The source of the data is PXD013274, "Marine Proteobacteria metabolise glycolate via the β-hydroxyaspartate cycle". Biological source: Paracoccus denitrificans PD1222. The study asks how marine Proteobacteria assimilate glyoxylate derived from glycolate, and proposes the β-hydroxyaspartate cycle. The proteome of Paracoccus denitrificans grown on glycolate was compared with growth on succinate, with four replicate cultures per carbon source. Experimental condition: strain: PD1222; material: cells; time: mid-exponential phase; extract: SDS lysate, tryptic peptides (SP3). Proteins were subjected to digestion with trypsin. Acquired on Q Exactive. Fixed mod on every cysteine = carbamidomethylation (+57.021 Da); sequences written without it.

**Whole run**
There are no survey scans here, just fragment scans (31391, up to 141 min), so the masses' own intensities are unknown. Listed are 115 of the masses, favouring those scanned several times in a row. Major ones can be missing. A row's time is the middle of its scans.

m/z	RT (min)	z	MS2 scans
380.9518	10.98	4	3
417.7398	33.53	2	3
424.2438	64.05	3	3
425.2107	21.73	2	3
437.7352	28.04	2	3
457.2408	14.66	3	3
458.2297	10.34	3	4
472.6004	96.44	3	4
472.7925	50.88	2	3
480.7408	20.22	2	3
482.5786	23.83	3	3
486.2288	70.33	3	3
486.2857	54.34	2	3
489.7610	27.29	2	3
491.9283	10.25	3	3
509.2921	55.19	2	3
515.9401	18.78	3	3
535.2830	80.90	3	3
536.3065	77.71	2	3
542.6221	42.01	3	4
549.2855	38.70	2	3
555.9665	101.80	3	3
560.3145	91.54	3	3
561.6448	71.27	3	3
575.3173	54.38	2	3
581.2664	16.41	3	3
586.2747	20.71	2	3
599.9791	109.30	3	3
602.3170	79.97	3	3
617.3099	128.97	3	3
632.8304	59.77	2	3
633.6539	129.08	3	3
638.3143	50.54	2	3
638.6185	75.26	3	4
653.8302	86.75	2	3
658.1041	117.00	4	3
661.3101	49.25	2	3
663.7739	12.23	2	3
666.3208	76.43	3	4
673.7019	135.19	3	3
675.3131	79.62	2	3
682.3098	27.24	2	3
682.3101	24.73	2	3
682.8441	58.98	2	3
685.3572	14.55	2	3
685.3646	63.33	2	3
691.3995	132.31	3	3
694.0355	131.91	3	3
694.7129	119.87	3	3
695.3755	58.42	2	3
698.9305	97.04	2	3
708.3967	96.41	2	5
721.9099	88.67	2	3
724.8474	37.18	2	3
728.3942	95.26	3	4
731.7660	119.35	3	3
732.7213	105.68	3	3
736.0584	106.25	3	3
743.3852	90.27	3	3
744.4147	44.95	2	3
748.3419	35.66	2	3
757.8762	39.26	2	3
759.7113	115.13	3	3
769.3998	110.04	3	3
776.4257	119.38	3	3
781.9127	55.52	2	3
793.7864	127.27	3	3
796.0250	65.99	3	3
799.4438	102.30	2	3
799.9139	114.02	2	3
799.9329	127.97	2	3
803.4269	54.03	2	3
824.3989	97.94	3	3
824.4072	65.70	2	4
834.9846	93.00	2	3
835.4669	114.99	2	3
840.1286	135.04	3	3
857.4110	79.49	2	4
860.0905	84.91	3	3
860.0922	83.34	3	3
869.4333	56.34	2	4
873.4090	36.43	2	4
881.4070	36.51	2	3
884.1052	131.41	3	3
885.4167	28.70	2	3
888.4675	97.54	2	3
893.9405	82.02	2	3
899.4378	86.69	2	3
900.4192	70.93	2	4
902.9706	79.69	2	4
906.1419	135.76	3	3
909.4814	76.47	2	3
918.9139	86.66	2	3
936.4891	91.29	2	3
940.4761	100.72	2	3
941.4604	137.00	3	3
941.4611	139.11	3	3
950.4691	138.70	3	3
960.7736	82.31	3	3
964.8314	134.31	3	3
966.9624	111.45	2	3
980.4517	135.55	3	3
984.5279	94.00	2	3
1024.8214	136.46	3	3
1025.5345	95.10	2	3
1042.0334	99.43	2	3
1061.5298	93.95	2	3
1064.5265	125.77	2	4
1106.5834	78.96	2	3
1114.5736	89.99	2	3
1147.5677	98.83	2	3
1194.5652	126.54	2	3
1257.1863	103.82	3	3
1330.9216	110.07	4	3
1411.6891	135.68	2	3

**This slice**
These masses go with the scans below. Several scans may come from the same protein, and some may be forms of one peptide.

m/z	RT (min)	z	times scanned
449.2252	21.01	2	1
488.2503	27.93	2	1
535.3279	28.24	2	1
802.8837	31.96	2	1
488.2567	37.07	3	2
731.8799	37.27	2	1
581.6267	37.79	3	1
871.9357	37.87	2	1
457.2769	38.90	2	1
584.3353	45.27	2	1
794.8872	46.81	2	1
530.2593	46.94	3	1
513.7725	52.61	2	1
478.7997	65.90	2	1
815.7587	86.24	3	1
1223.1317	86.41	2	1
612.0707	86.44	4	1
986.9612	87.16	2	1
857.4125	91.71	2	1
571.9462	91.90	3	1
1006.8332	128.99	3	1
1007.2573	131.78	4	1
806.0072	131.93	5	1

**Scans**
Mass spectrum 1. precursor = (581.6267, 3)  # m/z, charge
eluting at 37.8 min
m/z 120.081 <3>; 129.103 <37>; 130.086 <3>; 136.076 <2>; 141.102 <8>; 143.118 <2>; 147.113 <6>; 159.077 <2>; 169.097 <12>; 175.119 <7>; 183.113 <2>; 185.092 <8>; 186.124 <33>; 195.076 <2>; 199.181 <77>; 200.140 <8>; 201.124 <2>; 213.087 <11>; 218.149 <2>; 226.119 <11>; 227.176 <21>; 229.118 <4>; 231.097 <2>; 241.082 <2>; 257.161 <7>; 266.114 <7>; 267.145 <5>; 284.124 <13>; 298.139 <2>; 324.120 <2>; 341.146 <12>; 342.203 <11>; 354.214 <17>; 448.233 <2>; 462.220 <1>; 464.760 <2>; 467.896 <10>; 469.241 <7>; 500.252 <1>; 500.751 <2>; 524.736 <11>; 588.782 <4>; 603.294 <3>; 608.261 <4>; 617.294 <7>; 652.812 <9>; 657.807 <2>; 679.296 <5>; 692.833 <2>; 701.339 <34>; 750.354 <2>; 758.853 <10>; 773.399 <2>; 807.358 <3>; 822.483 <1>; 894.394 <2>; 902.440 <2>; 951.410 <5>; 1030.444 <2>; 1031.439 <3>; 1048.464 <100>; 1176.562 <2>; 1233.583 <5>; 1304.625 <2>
Possible identities:
  IIDPAGKPGSQACSWR - 0.99
From: Glycine oxidase (Pden_0041, A1AY14)
Marked peaks: {"1048.46": "y9", "199.18": "a2", "701.34": "y13²⁺", "186.12": "internal GK", "227.18": "b2", "354.21": "internal PAGK", "284.12": "internal DPA", "341.15": "internal DPAG", "169.10": "internal PA", "524.74": "y9²⁺", "226.12": "internal PAG", "342.20": "b3", "213.09": "internal DP", "758.85": "y14²⁺", "467.90": "y13³⁺", "652.81": "y12²⁺", "141.10": "internal PA-CO", "185.09": "internal DP-CO", "257.16": "internal AGK", "617.29": "y11²⁺", "175.12": "y1", "679.30": "y5", "1233.58": "y11", "951.41": "y8", "588.78": "y10²⁺", "608.26": "y4", "229.12": "internal ID", "1031.44": "y9-NH3", "807.36": "y6", "201.12": "internal ID-CO", "894.39": "y7", "448.23": "y3", "1176.56": "y10", "1304.63": "y12"}

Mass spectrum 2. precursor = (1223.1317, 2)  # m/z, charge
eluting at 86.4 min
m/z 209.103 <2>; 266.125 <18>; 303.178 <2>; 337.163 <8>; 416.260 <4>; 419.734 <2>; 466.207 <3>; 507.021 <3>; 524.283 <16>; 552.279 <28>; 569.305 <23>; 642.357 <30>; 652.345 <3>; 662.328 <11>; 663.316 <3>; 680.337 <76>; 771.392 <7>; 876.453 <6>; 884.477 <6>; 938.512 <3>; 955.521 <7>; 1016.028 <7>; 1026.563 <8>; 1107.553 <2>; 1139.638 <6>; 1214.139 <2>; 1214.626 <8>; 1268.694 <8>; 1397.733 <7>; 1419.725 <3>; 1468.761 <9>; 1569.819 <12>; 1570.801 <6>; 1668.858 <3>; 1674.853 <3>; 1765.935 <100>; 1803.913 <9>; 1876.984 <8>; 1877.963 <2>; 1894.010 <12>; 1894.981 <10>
Possible identities:
  LTEAHQPVTAEEIAALEPELAGR - 0.99
From: Glycine oxidase (Pden_0041, A1AY14)
Marked peaks: {"1765.94": "y17", "680.34": "b6", "642.36": "y6", "552.28": "b5", "266.13": "internal HQ", "524.28": "a5", "1569.82": "y15", "1894.01": "y18", "662.33": "b6-H2O", "1468.76": "y14", "1803.91": "b17", "1268.69": "y12", "1214.63": "parent-NH3²⁺", "337.16": "internal AHQ", "1876.98": "y18-NH3", "1026.56": "y10", "1397.73": "y13", "955.52": "y9", "1016.03": "y19²⁺", "771.39": "y7", "1139.64": "y11", "884.48": "y8", "876.45": "b8", "416.26": "y4", "466.21": "internal EAHQ", "652.35": "a6", "1674.85": "b16", "1668.86": "y16", "1419.73": "b13", "663.32": "b6-NH3", "938.51": "y9-NH3", "1107.55": "b21²⁺", "1214.14": "parent-H2O²⁺", "209.10": "internal AH", "303.18": "y3"}

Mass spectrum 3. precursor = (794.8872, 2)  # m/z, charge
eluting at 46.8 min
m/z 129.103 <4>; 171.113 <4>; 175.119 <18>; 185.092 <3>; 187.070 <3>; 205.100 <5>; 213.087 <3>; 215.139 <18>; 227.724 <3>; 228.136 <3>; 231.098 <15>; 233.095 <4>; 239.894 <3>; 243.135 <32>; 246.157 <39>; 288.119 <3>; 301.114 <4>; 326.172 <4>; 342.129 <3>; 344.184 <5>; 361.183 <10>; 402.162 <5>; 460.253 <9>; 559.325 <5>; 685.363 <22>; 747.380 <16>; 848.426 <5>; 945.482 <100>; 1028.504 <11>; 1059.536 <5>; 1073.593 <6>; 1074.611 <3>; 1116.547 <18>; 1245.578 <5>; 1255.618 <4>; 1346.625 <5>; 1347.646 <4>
Possible identities:
  IETEGNPTGMVVDAR - 0.99
From: Glycine oxidase (Pden_0041, A1AY14)
Marked peaks: {"945.48": "y9", "246.16": "y2", "243.14": "b2", "1116.55": "y11", "215.14": "a2", "175.12": "y1", "747.38": "y7", "231.10": "internal ET", "361.18": "y3", "460.25": "y4", "848.43": "y8", "1245.58": "y12", "559.33": "y5", "344.18": "b3", "1059.54": "y10", "402.16": "internal TEGN", "1346.63": "y13", "301.11": "internal EGN", "326.17": "b3-H2O", "288.12": "internal TEG", "213.09": "internal ET-H2O", "187.07": "internal EG"}

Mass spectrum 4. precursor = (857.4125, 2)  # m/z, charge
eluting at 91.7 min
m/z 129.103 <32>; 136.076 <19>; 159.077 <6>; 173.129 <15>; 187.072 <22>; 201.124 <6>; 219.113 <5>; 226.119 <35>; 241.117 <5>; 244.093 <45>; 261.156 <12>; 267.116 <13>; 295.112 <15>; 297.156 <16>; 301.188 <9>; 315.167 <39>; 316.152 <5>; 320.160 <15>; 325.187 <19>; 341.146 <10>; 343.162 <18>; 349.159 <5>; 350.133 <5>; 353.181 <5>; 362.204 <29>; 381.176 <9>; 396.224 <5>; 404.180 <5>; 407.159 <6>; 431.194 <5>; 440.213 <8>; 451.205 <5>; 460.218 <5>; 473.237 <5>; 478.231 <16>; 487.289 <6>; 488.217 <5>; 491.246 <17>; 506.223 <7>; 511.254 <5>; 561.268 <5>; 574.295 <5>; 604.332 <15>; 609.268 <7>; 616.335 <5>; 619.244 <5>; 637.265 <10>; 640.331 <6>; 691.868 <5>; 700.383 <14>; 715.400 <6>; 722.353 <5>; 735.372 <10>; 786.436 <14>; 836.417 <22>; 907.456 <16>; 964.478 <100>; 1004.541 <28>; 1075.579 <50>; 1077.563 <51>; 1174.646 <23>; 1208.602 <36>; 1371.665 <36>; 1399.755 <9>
Possible identities:
  GEGVYMIGATMLETGGK - 0.99
From: Glycine oxidase (Pden_0041, A1AY14)
Marked peaks: {"964.48": "y10", "1077.56": "y11", "244.09": "b3", "315.17": "a4", "1371.67": "y13", "1208.60": "y12", "129.10": "y1-H2O", "362.20": "y4", "836.42": "y8", "187.07": "b2", "136.08": "imm. Y", "343.16": "b4", "491.25": "y5", "478.23": "a5", "907.46": "y9", "604.33": "y6", "295.11": "internal YM", "320.16": "internal GVY", "267.12": "internal YM-CO", "261.16": "y3", "735.37": "y7", "637.27": "b6", "506.22": "b5", "609.27": "a6", "159.08": "a2", "488.22": "b5-H2O", "451.21": "internal GVYM", "473.24": "y5-H2O"}
Likely co-fragmented peptide: TVDPQVAFAAVESVGPK [z=2] - b2 201.12, y3 301.19, b3 316.15, y5 487.29, y6 616.34, b6 640.33, y7 715.40, y8 786.44, y10 1004.54, y11 1075.58, y12 1174.65, y14 1399.76

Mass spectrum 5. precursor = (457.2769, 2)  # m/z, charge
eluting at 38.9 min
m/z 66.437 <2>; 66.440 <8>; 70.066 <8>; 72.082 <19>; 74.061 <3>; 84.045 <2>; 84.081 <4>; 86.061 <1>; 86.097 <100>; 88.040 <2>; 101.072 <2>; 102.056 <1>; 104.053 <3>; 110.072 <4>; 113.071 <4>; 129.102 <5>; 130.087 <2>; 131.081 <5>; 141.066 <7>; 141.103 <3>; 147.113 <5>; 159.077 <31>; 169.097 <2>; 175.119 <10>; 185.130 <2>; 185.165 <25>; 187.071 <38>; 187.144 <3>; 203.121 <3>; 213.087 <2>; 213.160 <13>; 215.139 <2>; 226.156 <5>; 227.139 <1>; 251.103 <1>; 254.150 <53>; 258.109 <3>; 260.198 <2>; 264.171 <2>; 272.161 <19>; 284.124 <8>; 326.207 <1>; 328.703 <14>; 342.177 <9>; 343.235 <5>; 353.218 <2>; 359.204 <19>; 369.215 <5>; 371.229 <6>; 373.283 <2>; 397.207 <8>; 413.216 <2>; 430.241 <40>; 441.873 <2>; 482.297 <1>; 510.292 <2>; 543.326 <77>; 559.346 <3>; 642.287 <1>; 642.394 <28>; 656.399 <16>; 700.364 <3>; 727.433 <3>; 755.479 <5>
Possible identities:
  GTLVLAPSR - 0.99
From: Glycine oxidase (Pden_0041, A1AY14)
Marked peaks: {"86.10": "imm. L/I", "543.33": "y5", "254.15": "b3-H2O", "430.24": "y4", "159.08": "b2", "642.39": "y6", "185.17": "internal LV-CO", "359.20": "y3", "72.08": "imm. V", "272.16": "b3", "213.16": "internal LV", "175.12": "y1", "342.18": "y3-NH3", "70.07": "imm. P", "141.07": "b2-H2O", "371.23": "b4", "755.48": "y7", "369.22": "internal LAPS", "131.08": "a2", "343.24": "a4", "74.06": "imm. T", "141.10": "internal AP-CO", "187.14": "internal TL-CO", "353.22": "b4-H2O", "413.22": "y4-NH3", "169.10": "internal AP", "215.14": "internal TL", "185.13": "internal LA"}

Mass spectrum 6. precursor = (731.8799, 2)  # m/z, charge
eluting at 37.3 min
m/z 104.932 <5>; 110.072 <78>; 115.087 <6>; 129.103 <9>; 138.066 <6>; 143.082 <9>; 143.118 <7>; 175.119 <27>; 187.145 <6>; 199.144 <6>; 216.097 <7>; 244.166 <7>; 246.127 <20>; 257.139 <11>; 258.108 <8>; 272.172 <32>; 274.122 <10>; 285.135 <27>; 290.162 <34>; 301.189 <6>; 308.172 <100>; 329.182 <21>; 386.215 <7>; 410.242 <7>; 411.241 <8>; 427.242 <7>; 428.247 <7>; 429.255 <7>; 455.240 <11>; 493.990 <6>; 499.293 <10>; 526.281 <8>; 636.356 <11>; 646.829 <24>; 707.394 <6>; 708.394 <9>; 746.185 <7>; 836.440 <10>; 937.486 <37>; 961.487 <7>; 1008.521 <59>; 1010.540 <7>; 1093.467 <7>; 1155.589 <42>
Possible identities:
  GLHFATEAHLNPR - 0.99
From: Glycine oxidase (Pden_0041, A1AY14)
Marked peaks: {"308.17": "b3", "110.07": "imm. H", "1008.52": "y9", "1155.59": "y10", "937.49": "y8", "290.16": "b3-H2O", "272.17": "y2", "285.14": "internal HF", "175.12": "y1", "646.83": "y11²⁺", "455.24": "b4", "636.36": "y5", "257.14": "internal HF-CO", "836.44": "y7", "526.28": "b5", "143.12": "a2", "386.22": "y3", "707.39": "y6"}

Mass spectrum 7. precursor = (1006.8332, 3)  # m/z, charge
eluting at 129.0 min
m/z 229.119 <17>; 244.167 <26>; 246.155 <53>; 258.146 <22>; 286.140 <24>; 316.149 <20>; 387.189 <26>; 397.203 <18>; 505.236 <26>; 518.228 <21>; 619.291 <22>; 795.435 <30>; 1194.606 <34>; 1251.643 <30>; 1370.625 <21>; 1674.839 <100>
Possible identities:
  SAVEMLSAAYALHPGFAEAEILELGSDAR - 0.90
From: Glycine oxidase (Pden_0041, A1AY14)
Marked peaks: {"1674.84": "y16", "246.16": "y2", "1194.61": "y23²⁺", "387.19": "b4", "505.24": "y5", "258.15": "b3", "518.23": "b5", "229.12": "internal VE"}

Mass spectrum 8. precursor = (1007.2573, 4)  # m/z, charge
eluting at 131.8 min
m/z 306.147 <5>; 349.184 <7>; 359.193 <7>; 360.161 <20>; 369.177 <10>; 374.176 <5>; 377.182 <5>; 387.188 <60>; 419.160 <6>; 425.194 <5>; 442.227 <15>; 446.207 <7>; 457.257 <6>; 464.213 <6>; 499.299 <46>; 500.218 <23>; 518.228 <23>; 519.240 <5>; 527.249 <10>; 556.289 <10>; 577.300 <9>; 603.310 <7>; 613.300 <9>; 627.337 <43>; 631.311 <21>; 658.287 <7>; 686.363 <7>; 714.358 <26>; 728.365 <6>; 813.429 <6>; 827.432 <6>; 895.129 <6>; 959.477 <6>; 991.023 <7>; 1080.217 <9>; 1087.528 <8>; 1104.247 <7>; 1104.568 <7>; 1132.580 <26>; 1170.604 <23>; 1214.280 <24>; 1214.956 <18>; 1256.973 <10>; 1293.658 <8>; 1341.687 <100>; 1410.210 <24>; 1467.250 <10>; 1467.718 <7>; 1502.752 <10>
Possible identities:
  SAVEMLSAAYALHPGFAEAEILELGSDARPAFPDNLPR - 0.90
From: Glycine oxidase (Pden_0041, A1AY14)
Marked peaks: {"1341.69": "y25²⁺", "387.19": "b4", "499.30": "y4", "627.34": "y11²⁺", "1132.58": "y32³⁺", "1410.21": "y26²⁺", "500.22": "b5-H2O", "518.23": "b5", "631.31": "b6", "360.16": "internal VEM", "369.18": "b4-H2O", "1256.97": "y35³⁺", "613.30": "b6-H2O", "991.02": "y18²⁺", "359.19": "a4", "813.43": "y15²⁺", "728.37": "y13²⁺", "374.18": "internal EML", "306.15": "internal AAY", "377.18": "internal AAYA"}

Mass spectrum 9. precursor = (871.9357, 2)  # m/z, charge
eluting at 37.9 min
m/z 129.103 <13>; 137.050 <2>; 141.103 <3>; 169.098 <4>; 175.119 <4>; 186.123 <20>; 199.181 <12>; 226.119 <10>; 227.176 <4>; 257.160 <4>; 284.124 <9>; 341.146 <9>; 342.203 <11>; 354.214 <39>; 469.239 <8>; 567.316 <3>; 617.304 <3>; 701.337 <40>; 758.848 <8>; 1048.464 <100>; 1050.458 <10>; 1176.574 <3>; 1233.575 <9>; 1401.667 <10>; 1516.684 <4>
Same neutral mass as scan 1, at another charge and at about the same time. Recurring here: that scan's b3, y1, y9, y10, y11, y11²⁺, y13²⁺ and y14²⁺.
Possible identities:
  IIDPAGKPGSQACSWR - 0.90
From: Glycine oxidase (Pden_0041, A1AY14)
Marked peaks: {"1048.46": "y9", "701.34": "y13²⁺", "354.21": "internal PAGK", "186.12": "internal GK", "199.18": "a2", "342.20": "b3", "1401.67": "y13", "226.12": "internal PAG", "284.12": "internal DPA", "1233.58": "y11", "341.15": "internal DPAG", "758.85": "y14²⁺", "175.12": "y1", "1516.68": "y14", "227.18": "b2", "257.16": "internal AGK", "169.10": "internal PA", "567.32": "b6", "617.30": "y11²⁺", "141.10": "internal PA-CO", "1176.57": "y10"}

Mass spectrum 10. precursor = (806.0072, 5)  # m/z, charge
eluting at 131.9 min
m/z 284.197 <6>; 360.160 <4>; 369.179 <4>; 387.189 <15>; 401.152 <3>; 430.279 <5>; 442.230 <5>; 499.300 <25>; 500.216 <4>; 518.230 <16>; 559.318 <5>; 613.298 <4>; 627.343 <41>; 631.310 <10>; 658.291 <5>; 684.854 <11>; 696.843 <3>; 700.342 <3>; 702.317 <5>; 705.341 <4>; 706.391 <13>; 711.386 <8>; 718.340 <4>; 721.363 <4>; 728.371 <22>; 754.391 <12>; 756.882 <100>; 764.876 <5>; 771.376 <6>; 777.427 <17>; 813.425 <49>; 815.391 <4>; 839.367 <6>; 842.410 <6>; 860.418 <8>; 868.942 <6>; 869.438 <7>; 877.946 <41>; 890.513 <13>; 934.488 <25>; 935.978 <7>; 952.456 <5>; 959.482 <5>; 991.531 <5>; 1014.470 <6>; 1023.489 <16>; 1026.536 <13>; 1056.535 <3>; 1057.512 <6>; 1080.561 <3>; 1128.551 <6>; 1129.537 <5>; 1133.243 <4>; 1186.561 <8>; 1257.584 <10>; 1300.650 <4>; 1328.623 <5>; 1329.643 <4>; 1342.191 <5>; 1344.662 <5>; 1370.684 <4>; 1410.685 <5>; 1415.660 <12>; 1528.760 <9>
Same neutral mass as scan 8, at another charge and at about the same time. Shared peaks include that scan's b4, b5, b6, y4, y11²⁺, y13²⁺ and y15²⁺.
Possible identities:
  SAVEMLSAAYALHPGFAEAEILELGSDARPAFPDNLPR - 0.90
From: Glycine oxidase (Pden_0041, A1AY14)
Marked peaks: {"756.88": "y14²⁺", "813.43": "y15²⁺", "627.34": "y11²⁺", "877.95": "y16²⁺", "934.49": "y17²⁺", "499.30": "y4", "728.37": "y13²⁺", "1023.49": "b10", "518.23": "b5", "387.19": "b4", "1026.54": "y9", "684.85": "y12²⁺", "631.31": "b6", "860.42": "b9", "711.39": "y6", "869.44": "y16-NH3²⁺", "771.38": "b8-H2O", "842.41": "b9-H2O", "868.94": "y16-H2O²⁺", "1344.66": "b13", "721.36": "b14²⁺", "613.30": "b6-H2O", "360.16": "internal VEM", "718.34": "b7", "500.22": "b5-H2O", "369.18": "b4-H2O"}
Likely co-fragmented peptide: VALIDGAFHDVDSSVLAFEIAAR [z=3] - b3 284.20, y4 430.28, y5 559.32, y6 706.39, y7 777.43, y8 890.51

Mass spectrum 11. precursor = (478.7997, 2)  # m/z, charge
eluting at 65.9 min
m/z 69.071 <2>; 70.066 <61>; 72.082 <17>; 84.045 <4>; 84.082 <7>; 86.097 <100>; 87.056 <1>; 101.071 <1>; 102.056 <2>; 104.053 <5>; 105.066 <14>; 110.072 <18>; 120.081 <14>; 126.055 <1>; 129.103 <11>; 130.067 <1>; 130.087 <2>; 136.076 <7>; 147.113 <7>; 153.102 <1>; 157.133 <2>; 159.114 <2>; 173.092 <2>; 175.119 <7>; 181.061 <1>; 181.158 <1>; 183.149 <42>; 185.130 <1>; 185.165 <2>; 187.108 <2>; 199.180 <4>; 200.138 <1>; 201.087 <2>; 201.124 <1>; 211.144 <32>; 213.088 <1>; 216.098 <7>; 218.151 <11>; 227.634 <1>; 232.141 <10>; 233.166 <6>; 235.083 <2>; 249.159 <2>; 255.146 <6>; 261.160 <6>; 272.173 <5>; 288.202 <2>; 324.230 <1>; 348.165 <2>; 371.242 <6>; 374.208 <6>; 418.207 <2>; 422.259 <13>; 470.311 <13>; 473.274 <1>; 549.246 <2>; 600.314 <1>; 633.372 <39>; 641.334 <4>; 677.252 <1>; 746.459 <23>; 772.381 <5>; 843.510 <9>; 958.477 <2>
Possible identities:
  IPLYVVPR - 0.99
From: Glycine oxidase (Pden_0041, A1AY14)
Marked peaks: {"86.10": "imm. L/I", "70.07": "imm. P", "183.15": "a2", "633.37": "y5", "211.14": "b2", "746.46": "y6", "72.08": "imm. V", "470.31": "y4", "422.26": "y7²⁺", "843.51": "y7", "136.08": "imm. Y", "175.12": "y1", "374.21": "internal PLY", "371.24": "y3", "255.15": "y2-NH3", "272.17": "y2", "473.27": "internal PLYV", "324.23": "b3"}

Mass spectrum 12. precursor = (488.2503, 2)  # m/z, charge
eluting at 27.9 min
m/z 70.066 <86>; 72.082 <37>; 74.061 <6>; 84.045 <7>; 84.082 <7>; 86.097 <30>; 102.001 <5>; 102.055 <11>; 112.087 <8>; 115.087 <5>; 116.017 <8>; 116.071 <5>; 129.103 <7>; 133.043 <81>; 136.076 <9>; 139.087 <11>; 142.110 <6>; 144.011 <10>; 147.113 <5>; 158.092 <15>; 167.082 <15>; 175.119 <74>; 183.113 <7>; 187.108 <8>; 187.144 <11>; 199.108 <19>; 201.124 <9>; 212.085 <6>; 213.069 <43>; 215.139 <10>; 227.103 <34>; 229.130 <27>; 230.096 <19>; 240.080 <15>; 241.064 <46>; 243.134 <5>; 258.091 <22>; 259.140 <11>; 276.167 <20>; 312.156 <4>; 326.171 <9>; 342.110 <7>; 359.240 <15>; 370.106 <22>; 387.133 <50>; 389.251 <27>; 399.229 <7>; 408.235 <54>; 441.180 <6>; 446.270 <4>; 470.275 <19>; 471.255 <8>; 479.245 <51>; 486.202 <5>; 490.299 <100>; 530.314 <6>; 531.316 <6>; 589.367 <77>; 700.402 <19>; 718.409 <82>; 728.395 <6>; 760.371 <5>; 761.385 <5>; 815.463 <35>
Possible identities:
  CPEVTLTR - 0.99
From: Glycine oxidase (Pden_0041, A1AY14)
Marked peaks: {"490.30": "y4", "70.07": "imm. P", "718.41": "y6", "133.04": "a1", "589.37": "y5", "175.12": "y1", "408.24": "y7²⁺", "479.25": "parent-H2O²⁺", "387.13": "b3", "72.08": "imm. V", "815.46": "y7", "227.10": "internal PE", "86.10": "imm. L/I", "389.25": "y3", "258.09": "b2", "276.17": "y2", "700.40": "y6-H2O", "199.11": "internal PE-CO", "230.10": "a2", "158.09": "y1-NH3", "240.08": "b2-H2O", "102.06": "imm. E", "259.14": "y2-NH3", "187.14": "internal TL-CO", "215.14": "internal TL", "201.12": "internal VT", "326.17": "internal PEV", "112.09": "imm. R-NH3", "399.23": "y7-H2O²⁺", "183.11": "internal VT-H2O", "84.05": "imm. E-H2O", "74.06": "imm. T", "486.20": "b4"}

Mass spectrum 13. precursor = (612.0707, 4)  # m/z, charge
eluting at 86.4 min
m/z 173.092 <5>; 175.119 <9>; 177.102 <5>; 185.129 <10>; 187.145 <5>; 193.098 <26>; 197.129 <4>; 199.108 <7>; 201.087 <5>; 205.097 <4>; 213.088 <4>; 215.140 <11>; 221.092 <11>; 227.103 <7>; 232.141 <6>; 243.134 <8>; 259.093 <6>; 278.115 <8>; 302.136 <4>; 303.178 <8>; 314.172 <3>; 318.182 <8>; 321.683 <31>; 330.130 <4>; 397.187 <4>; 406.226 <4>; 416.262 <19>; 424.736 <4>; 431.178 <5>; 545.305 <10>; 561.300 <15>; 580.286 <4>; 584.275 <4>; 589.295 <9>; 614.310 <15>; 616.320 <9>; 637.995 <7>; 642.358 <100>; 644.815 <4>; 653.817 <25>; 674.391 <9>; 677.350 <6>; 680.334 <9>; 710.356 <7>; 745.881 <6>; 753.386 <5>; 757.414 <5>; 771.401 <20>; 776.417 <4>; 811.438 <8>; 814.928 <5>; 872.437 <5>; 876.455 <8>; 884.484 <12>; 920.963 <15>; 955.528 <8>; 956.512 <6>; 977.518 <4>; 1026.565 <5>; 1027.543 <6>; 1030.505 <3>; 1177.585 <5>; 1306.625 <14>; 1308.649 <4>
The same neutral mass as scan 2, in a different charge state and at about the same time. Recurring here: scan 2's b8, y3, y4, y6, y7, y8, y9 and y10.
Possible identities:
  LTEAHQPVTAEEIAALEPELAGR - 0.99
From: Glycine oxidase (Pden_0041, A1AY14)
Marked peaks: {"642.36": "y6", "321.68": "y6²⁺", "653.82": "b12²⁺", "771.40": "y7", "416.26": "y4", "1306.63": "b12", "884.48": "y8", "215.14": "b2", "545.31": "y5", "185.13": "internal IA", "175.12": "y1", "680.33": "b6", "589.30": "b11²⁺", "303.18": "y3", "876.46": "b8", "955.53": "y9", "243.13": "internal EI", "710.36": "b13²⁺", "199.11": "internal EP-CO", "227.10": "internal EP", "232.14": "y2", "259.09": "internal EE", "745.88": "b14²⁺", "431.18": "internal TAEE", "1026.57": "y10", "753.39": "y7-H2O", "173.09": "internal TA", "187.15": "a2", "201.09": "internal EA", "1177.59": "b11", "644.82": "b12-H2O²⁺", "302.14": "internal TEA", "580.29": "b11-H2O²⁺", "977.52": "b9", "330.13": "internal AEE", "197.13": "b2-H2O", "314.17": "internal EIA"}

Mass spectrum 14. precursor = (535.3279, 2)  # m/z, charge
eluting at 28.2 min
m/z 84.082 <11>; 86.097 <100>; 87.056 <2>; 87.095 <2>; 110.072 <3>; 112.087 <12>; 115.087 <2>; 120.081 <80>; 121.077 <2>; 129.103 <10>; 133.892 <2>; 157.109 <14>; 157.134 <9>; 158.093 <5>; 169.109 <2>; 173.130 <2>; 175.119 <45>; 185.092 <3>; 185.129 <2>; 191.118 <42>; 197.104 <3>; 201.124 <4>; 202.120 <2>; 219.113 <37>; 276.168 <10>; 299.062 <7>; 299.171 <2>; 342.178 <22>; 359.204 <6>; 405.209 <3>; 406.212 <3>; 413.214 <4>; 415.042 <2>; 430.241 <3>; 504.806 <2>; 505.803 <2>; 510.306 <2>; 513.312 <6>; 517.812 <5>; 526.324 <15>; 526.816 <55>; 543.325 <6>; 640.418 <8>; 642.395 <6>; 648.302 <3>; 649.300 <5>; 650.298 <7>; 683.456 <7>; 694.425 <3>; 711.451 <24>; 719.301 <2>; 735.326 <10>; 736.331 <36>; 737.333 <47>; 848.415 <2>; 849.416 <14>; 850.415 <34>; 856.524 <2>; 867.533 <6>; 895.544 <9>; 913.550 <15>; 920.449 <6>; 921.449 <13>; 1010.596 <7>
Relative to scan 5, this peptide measures about 156.10 Da heavier. Shared peaks include that scan's y1, y3, y4, y5 and y6.
Possible identities:
  RGTLVLAPSR - 0.99
From: Glycine oxidase (Pden_0041, A1AY14)
Marked peaks: {"86.10": "imm. L/I", "526.82": "parent-NH3²⁺", "175.12": "y1", "711.45": "b7", "342.18": "y3-NH3", "913.55": "y9", "526.32": "parent-H2O²⁺", "157.11": "y1-H2O", "112.09": "imm. R-NH3", "895.54": "b9", "157.13": "internal LA-CO", "640.42": "b6", "683.46": "a7", "543.33": "y5", "642.40": "y6", "359.20": "y3", "158.09": "y1-NH3", "413.21": "y4-NH3", "185.09": "internal PS", "430.24": "y4", "694.43": "b7-NH3", "197.10": "b2-NH3", "856.52": "y8", "185.13": "internal LA", "510.31": "b5-NH3"}

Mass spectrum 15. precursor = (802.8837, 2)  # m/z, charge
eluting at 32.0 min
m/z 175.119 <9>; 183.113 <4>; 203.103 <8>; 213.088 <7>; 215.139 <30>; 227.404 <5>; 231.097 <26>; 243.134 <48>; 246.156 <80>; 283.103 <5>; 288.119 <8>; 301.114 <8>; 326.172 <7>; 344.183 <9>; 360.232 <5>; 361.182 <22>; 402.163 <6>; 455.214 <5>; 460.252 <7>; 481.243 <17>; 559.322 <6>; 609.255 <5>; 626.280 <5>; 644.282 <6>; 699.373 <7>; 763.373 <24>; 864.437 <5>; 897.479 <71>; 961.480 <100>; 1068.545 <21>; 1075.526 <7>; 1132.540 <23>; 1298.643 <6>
Compared with scan 3, the neutral mass is about 15.99 Da heavier. Shared peaks include scan 3's b2, b3, y1, y2, y3, y4 and y5. Moved by the same mass: that scan's y7 to 763.37, y8 to 864.44, y9 to 961.48, y10 to 1075.53, y11 to 1132.54.
Possible identities:
  IETEGNPTGM(ox)VVDAR - 0.99
From: Glycine oxidase (Pden_0041, A1AY14)
Marked peaks: {"961.48": "y9", "246.16": "y2", "897.48": "y9-CH4SO", "243.13": "b2", "215.14": "a2", "231.10": "internal ET", "763.37": "y7", "1132.54": "y11", "361.18": "y3", "1068.55": "y11-CH4SO", "481.24": "y9²⁺", "175.12": "y1", "344.18": "b3", "203.10": "internal ET-CO", "301.11": "internal EGN", "288.12": "internal TEG", "460.25": "y4", "326.17": "b3-H2O", "1075.53": "y10", "213.09": "internal ET-H2O", "644.28": "b6", "559.32": "y5", "402.16": "internal TEGN", "1298.64": "y13-CH4SO", "455.21": "b4-H2O", "864.44": "y8", "283.10": "internal EGN-H2O", "626.28": "b6-H2O"}

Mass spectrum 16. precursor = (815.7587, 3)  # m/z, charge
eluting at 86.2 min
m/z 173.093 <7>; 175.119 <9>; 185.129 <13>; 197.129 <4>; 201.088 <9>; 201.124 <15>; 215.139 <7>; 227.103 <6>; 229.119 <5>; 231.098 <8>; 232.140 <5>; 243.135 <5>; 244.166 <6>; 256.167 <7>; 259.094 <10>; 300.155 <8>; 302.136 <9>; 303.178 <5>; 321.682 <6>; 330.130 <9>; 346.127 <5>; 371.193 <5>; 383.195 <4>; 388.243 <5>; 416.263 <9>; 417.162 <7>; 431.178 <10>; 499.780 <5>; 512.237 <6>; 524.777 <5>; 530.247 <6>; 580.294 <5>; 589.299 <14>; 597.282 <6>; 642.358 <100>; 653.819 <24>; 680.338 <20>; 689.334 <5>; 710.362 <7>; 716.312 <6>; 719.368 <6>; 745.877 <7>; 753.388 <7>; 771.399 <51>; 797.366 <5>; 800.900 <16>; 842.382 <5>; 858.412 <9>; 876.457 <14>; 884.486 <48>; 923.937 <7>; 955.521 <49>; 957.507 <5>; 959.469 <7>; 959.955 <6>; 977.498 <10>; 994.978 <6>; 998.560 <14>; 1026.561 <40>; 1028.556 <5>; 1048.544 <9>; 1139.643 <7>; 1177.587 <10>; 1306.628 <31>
The same neutral mass as scan 13, in a different charge state and at about the same time. Shared peaks include that scan's y3, y4, y6, y6²⁺, y7, y8, y9 and y10.
Possible identities:
  LTEAHQPVTAEEIAALEPELAGR - 0.99
From: Glycine oxidase (Pden_0041, A1AY14)
Marked peaks: {"642.36": "y6", "771.40": "y7", "955.52": "y9", "884.49": "y8", "1026.56": "y10", "1306.63": "b12", "653.82": "b12²⁺", "680.34": "b6", "201.12": "internal VT", "589.30": "b11²⁺", "876.46": "b8", "185.13": "internal IA", "1177.59": "b11", "259.09": "internal EE", "977.50": "b9", "431.18": "internal TAEE", "201.09": "internal EA", "416.26": "y4", "330.13": "internal AEE", "302.14": "internal TEA", "175.12": "y1", "1048.54": "b10", "231.10": "internal TE", "1139.64": "y11", "745.88": "b14²⁺", "753.39": "y7-H2O", "173.09": "internal TA", "710.36": "b13²⁺", "215.14": "b2", "256.17": "internal IAA", "227.10": "internal EP", "321.68": "y6²⁺", "524.78": "b10²⁺", "371.19": "internal ELAG", "303.18": "y3", "580.29": "b11-H2O²⁺", "232.14": "y2", "243.14": "internal EI", "197.13": "b2-H2O"}

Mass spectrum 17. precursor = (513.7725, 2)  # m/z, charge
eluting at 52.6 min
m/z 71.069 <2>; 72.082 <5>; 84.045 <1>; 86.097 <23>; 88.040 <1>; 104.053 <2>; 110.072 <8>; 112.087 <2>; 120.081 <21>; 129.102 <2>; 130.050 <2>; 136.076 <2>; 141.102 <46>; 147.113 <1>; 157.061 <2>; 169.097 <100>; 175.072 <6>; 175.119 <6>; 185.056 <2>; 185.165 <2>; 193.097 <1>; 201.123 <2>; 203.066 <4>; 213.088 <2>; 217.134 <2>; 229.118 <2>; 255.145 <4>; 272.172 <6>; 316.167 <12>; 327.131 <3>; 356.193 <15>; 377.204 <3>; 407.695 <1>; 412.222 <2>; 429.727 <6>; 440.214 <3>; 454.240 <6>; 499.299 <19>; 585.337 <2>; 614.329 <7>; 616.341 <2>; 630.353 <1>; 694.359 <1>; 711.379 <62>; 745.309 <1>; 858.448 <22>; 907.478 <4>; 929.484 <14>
Possible identities:
  PAFPDNLPR - 0.99
From: Glycine oxidase (Pden_0041, A1AY14)
Marked peaks: {"169.10": "b2", "711.38": "y6", "141.10": "a2", "86.10": "imm. L/I", "858.45": "y7", "120.08": "imm. F", "499.30": "y4", "356.19": "y6²⁺", "929.48": "y8", "316.17": "b3", "614.33": "y5", "429.73": "y7²⁺", "175.12": "y1", "272.17": "y2", "255.15": "y2-NH3", "440.21": "internal PDNL", "327.13": "internal PDN", "213.09": "internal PD", "112.09": "imm. R-NH3", "88.04": "imm. D", "694.36": "y6-NH3"}

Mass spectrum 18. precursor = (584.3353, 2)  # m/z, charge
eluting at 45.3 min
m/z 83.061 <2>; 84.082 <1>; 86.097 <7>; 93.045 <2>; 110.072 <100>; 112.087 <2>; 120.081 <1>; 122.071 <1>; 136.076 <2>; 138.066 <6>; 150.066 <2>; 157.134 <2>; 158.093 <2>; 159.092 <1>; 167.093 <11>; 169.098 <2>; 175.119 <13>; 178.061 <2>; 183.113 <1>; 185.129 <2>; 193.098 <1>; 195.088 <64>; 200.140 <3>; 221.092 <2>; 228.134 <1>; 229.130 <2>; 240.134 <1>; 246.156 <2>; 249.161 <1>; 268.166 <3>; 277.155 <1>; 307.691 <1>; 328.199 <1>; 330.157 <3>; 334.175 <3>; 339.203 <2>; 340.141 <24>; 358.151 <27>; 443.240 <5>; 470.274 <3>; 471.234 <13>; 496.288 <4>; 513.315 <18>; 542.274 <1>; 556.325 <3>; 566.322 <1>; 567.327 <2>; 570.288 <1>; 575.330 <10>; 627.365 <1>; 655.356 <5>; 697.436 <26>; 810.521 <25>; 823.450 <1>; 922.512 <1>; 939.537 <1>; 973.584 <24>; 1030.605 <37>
Possible identities:
  HGYLLAPAVAR - 0.99
From: Glycine oxidase (Pden_0041, A1AY14)
Marked peaks: {"110.07": "imm. H", "195.09": "b2", "1030.61": "y10", "358.15": "b3", "697.44": "y7", "810.52": "y8", "973.58": "y9", "340.14": "b3-H2O", "513.32": "y5", "175.12": "y1", "471.23": "b4", "167.09": "a2", "575.33": "parent-H2O²⁺", "86.10": "imm. L/I", "655.36": "b6", "443.24": "a4", "496.29": "y5-NH3", "334.18": "internal GYL", "268.17": "internal PAV", "330.16": "a3", "169.10": "internal AP", "229.13": "y2-NH3", "339.20": "internal APAV", "567.33": "y6-NH3", "246.16": "y2", "158.09": "y1-NH3", "112.09": "imm. R-NH3", "185.13": "internal LA", "221.09": "internal GY", "136.08": "imm. Y", "157.13": "internal LA-CO", "823.45": "b8", "627.37": "a6", "922.51": "b9", "249.16": "internal YL-CO", "328.20": "y3-NH3", "193.10": "internal GY-CO", "277.16": "internal YL", "240.13": "internal APA"}

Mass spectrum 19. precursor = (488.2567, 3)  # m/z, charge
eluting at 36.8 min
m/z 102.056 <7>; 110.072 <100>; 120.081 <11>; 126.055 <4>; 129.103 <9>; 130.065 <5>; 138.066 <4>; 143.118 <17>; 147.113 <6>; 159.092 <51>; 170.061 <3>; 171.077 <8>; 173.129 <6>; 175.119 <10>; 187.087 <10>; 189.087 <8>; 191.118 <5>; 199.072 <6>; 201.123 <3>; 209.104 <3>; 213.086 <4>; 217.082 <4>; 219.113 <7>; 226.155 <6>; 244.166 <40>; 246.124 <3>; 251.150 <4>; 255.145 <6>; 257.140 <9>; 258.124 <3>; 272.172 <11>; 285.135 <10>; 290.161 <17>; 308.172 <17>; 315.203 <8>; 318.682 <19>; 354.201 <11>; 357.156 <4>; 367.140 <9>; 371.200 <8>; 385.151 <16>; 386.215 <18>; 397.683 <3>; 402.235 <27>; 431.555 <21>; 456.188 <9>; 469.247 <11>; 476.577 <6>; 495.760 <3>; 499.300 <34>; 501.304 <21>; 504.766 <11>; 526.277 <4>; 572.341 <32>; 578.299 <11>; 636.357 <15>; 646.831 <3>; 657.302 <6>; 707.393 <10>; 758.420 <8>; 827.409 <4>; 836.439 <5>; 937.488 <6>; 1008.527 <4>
The same neutral mass as scan 6, in a different charge state and at about the same time. Shared peaks include scan 6's y2, y3, y5, y6, y7, y8, y9 and y11²⁺.
Possible identities:
  GLHFATEAHLNPR - 0.99
From: Glycine oxidase (Pden_0041, A1AY14)
Marked peaks: {"110.07": "imm. H", "499.30": "y4", "431.56": "y11³⁺", "318.68": "y5²⁺", "386.22": "y3", "308.17": "b3", "290.16": "b3-H2O", "143.12": "a2", "636.36": "y5", "272.17": "y2", "354.20": "y6²⁺", "504.77": "y9²⁺", "578.30": "y10²⁺", "120.08": "imm. F", "469.25": "y8²⁺", "285.14": "internal HF", "175.12": "y1", "707.39": "y6", "257.14": "internal HF-CO", "102.06": "imm. E", "219.11": "internal FA", "937.49": "y8", "255.15": "y2-NH3", "191.12": "internal FA-CO", "836.44": "y7", "526.28": "b5", "827.41": "b8", "251.15": "internal LH", "1008.53": "y9", "646.83": "y11²⁺", "209.10": "internal AH", "495.76": "y9-H2O²⁺"}

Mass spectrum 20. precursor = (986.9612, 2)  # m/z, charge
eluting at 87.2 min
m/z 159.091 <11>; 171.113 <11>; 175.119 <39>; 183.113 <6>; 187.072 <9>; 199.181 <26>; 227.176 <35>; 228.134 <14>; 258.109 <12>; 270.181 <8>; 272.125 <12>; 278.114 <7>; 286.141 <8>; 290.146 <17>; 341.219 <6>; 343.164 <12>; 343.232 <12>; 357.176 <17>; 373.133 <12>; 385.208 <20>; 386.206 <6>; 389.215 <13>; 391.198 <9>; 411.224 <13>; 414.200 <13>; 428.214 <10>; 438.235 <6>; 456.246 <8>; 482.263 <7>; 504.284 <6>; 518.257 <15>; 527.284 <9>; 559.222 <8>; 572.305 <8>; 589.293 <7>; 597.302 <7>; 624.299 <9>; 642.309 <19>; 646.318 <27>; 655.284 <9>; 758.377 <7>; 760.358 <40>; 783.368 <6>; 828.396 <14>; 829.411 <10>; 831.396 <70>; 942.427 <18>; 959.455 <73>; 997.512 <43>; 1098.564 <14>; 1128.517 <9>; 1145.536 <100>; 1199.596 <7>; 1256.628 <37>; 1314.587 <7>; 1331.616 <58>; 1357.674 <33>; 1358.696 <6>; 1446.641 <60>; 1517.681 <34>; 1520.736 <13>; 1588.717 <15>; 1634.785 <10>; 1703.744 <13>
Possible identities:
  LGVDAADWWQANGAEVDR - 0.99
From: Glycine oxidase (Pden_0041, A1AY14)
Marked peaks: {"1145.54": "y10", "959.46": "y9", "831.40": "y8", "1446.64": "y12", "1331.62": "y11", "760.36": "y7", "175.12": "y1", "1517.68": "y13", "646.32": "y6", "385.21": "b4", "642.31": "b7", "942.43": "y9-NH3", "290.15": "y2", "357.18": "internal VDAA", "518.26": "y4", "1588.72": "y14", "828.40": "b8", "389.22": "y3", "1703.74": "y15", "373.13": "internal DAAD", "272.13": "internal GVD", "343.16": "internal GVDA", "258.11": "internal DAA", "171.11": "b2", "159.09": "imm. W", "624.30": "b7-H2O", "1128.52": "y10-NH3", "187.07": "internal DA", "527.28": "b6", "456.25": "b5", "286.14": "internal VDA", "270.18": "b3", "1314.59": "y11-NH3", "589.29": "y5", "438.24": "b5-H2O"}
Likely co-fragmented peptide: LIINYTGTTPAAWNDPVK [z=2] - b2 227.18, y3 343.23, y5 572.31, y9 997.51, y10 1098.56, y12 1256.63, y13 1357.67, y14 1520.74, y15 1634.79

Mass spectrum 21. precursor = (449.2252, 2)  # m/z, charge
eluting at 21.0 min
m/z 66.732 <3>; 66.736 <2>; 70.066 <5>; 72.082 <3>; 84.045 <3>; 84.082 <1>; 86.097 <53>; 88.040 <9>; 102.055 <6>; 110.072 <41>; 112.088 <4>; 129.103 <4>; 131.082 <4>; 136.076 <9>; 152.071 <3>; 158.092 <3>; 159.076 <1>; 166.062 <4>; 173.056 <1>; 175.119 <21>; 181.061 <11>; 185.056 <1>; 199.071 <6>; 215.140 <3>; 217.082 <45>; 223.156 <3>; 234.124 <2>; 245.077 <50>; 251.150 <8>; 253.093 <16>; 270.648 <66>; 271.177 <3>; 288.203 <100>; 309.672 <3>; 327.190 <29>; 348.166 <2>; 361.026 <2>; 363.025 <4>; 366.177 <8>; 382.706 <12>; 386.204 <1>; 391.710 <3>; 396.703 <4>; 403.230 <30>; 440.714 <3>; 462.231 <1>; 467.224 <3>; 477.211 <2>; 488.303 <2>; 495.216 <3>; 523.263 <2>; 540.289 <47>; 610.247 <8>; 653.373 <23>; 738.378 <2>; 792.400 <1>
Possible identities:
  DELHDLR - 0.99
From: Glycine oxidase (Pden_0041, A1AY14)
Marked peaks: {"288.20": "y2", "270.65": "y4²⁺", "86.10": "imm. L/I", "245.08": "b2", "540.29": "y4", "217.08": "a2", "110.07": "imm. H", "403.23": "y3", "327.19": "y5²⁺", "653.37": "y5", "175.12": "y1", "253.09": "internal HD", "382.71": "y6-H2O²⁺", "88.04": "a1", "610.25": "b5", "366.18": "internal LHD", "251.15": "internal LH", "102.06": "imm. E", "112.09": "imm. R-NH3", "391.71": "y6²⁺", "495.22": "b4", "84.05": "imm. E-H2O", "271.18": "y2-NH3", "440.71": "parent-NH3²⁺", "223.16": "internal LH-CO", "158.09": "y1-NH3", "467.22": "a4", "477.21": "b4-H2O", "523.26": "y4-NH3", "386.20": "y3-NH3"}

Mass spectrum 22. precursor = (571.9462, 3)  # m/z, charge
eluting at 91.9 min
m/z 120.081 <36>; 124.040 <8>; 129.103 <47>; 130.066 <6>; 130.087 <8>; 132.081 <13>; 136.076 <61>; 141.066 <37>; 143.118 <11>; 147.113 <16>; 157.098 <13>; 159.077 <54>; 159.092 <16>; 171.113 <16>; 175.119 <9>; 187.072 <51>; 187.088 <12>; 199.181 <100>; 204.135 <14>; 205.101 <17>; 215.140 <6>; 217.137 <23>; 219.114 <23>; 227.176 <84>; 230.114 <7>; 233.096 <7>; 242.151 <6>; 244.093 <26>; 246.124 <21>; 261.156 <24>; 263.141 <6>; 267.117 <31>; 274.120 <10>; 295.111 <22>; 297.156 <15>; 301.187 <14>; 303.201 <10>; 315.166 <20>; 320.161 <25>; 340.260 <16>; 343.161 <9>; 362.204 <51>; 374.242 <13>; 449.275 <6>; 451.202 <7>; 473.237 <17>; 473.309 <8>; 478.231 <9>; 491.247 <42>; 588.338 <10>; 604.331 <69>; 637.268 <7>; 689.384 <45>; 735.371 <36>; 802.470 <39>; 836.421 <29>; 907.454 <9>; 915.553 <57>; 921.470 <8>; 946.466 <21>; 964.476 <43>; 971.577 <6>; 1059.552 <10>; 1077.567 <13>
The same neutral mass as scan 4, in a different charge state and at about the same time. Recurring here: that scan's y4, y5, y6, y7, y8, y9, y10 and y11.
Possible identities:
  GEGVYMIGATMLETGGK - 0.99
From: Glycine oxidase (Pden_0041, A1AY14)
Marked peaks: {"604.33": "y6", "136.08": "imm. Y", "159.08": "a2", "187.07": "b2", "362.20": "y4", "129.10": "y1-H2O", "964.48": "y10", "491.25": "y5", "735.37": "y7", "267.12": "internal YM-CO", "836.42": "y8", "244.09": "b3", "320.16": "internal GVY", "261.16": "y3", "295.11": "internal YM", "246.12": "y5²⁺", "946.47": "y10-H2O", "315.17": "a4", "473.24": "y5-H2O", "205.10": "internal TM-CO", "171.11": "internal IG", "147.11": "y1", "204.14": "y2", "157.10": "internal GV", "1077.57": "y11", "143.12": "internal IG-CO", "1059.55": "y11-H2O", "343.16": "b4", "907.45": "y9", "130.09": "y1-NH3", "233.10": "internal TM", "230.11": "internal GAT", "451.20": "internal GVYM", "637.27": "b6", "263.14": "internal VY", "242.15": "internal IGA"}
Likely co-fragmented peptide: LLLLTDVAGVK [z=2] - b2 227.18, y3 303.20, b3 340.26, y4 374.24, y5 473.31, y6 588.34, y7 689.38, y8 802.47, y9 915.55

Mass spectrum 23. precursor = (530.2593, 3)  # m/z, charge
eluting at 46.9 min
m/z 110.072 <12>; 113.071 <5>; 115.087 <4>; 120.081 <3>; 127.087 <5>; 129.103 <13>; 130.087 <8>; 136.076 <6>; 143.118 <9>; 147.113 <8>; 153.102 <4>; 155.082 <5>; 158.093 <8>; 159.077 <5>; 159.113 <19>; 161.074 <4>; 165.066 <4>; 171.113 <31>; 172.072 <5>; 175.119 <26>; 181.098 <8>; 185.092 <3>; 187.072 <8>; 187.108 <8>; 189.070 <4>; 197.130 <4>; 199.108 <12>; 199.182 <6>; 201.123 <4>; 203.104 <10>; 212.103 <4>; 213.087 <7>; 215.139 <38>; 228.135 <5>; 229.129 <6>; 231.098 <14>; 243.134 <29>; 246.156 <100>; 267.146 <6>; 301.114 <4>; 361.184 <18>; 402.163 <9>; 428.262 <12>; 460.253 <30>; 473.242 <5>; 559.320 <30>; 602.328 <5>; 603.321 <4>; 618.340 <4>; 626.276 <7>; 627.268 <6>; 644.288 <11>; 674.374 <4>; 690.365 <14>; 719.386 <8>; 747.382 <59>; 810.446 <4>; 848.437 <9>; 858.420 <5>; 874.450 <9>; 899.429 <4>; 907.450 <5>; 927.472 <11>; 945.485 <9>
The same neutral mass as scan 3, in a different charge state and at about the same time. The peaks in common include that scan's y1, y2, y3, y4, y5, y7, y8 and y9.
Possible identities:
  IETEGNPTGMVVDAR - 0.99
From: Glycine oxidase (Pden_0041, A1AY14)
Marked peaks: {"246.16": "y2", "747.38": "y7", "215.14": "a2", "171.11": "internal PT-CO", "460.25": "y4", "559.32": "y5", "243.13": "b2", "175.12": "y1", "361.18": "y3", "690.37": "y6", "231.10": "internal ET", "199.11": "internal PT", "927.47": "y9-H2O", "644.29": "b6", "203.10": "internal ET-CO", "945.49": "y9", "848.44": "y8", "402.16": "internal TEGN", "181.10": "y3²⁺", "187.07": "internal EG", "158.09": "y1-NH3", "626.28": "b6-H2O", "213.09": "internal ET-H2O", "627.27": "b6-NH3", "229.13": "y2-NH3", "159.08": "internal TG", "172.07": "internal GN", "473.24": "y9²⁺", "212.10": "internal NP", "301.11": "internal EGN", "189.07": "internal GM", "161.07": "internal GM-CO"}

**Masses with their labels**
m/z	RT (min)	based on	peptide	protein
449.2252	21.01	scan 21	DELHDLR	Glycine oxidase (A1AY14)
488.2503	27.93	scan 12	CPEVTLTR	Glycine oxidase (A1AY14)
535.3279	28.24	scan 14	RGTLVLAPSR	Glycine oxidase (A1AY14)
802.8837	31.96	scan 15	IETEGNPTGM(ox)VVDAR	Glycine oxidase (A1AY14)
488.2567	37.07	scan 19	GLHFATEAHLNPR	Glycine oxidase (A1AY14)
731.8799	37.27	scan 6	GLHFATEAHLNPR	Glycine oxidase (A1AY14)
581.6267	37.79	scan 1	IIDPAGKPGSQACSWR	Glycine oxidase (A1AY14)
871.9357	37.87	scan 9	IIDPAGKPGSQACSWR	Glycine oxidase (A1AY14)
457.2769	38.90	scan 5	GTLVLAPSR	Glycine oxidase (A1AY14)
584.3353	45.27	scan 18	HGYLLAPAVAR	Glycine oxidase (A1AY14)
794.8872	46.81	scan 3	IETEGNPTGMVVDAR	Glycine oxidase (A1AY14)
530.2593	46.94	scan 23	IETEGNPTGMVVDAR	Glycine oxidase (A1AY14)
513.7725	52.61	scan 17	PAFPDNLPR	Glycine oxidase (A1AY14)
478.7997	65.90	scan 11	IPLYVVPR	Glycine oxidase (A1AY14)
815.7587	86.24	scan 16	LTEAHQPVTAEEIAALEPELAGR	Glycine oxidase (A1AY14)
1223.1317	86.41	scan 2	LTEAHQPVTAEEIAALEPELAGR	Glycine oxidase (A1AY14)
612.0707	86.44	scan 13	LTEAHQPVTAEEIAALEPELAGR	Glycine oxidase (A1AY14)
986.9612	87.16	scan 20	LGVDAADWWQANGAEVDR	Glycine oxidase (A1AY14)
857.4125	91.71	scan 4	GEGVYMIGATMLETGGK	Glycine oxidase (A1AY14)
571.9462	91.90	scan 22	GEGVYMIGATMLETGGK	Glycine oxidase (A1AY14)
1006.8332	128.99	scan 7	SAVEMLSAAYALHPGFAEAEILELGSDAR	Glycine oxidase (A1AY14)
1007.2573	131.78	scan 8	SAVEMLSAAYALHPGFAEAEILELGSDARPAFPDNLPR	Glycine oxidase (A1AY14)
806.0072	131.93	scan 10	SAVEMLSAAYALHPGFAEAEILELGSDARPAFPDNLPR	Glycine oxidase (A1AY14)

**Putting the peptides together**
- Scans 1, 2, 3, 4, 5, 6, 7, 8, 9, 10, 11, 12, 13, 14, 15, 16, 17, 18, 19, 20, 21, 22 and 23: 15 peptides of Glycine oxidase (Pden_0041, A1AY14). These scans cover residues 29-44, 65-92, 103-125, 129-141, 158-172, 178-184, 195-202, 211-235, 242-279 and 295-305 of its 325 residues.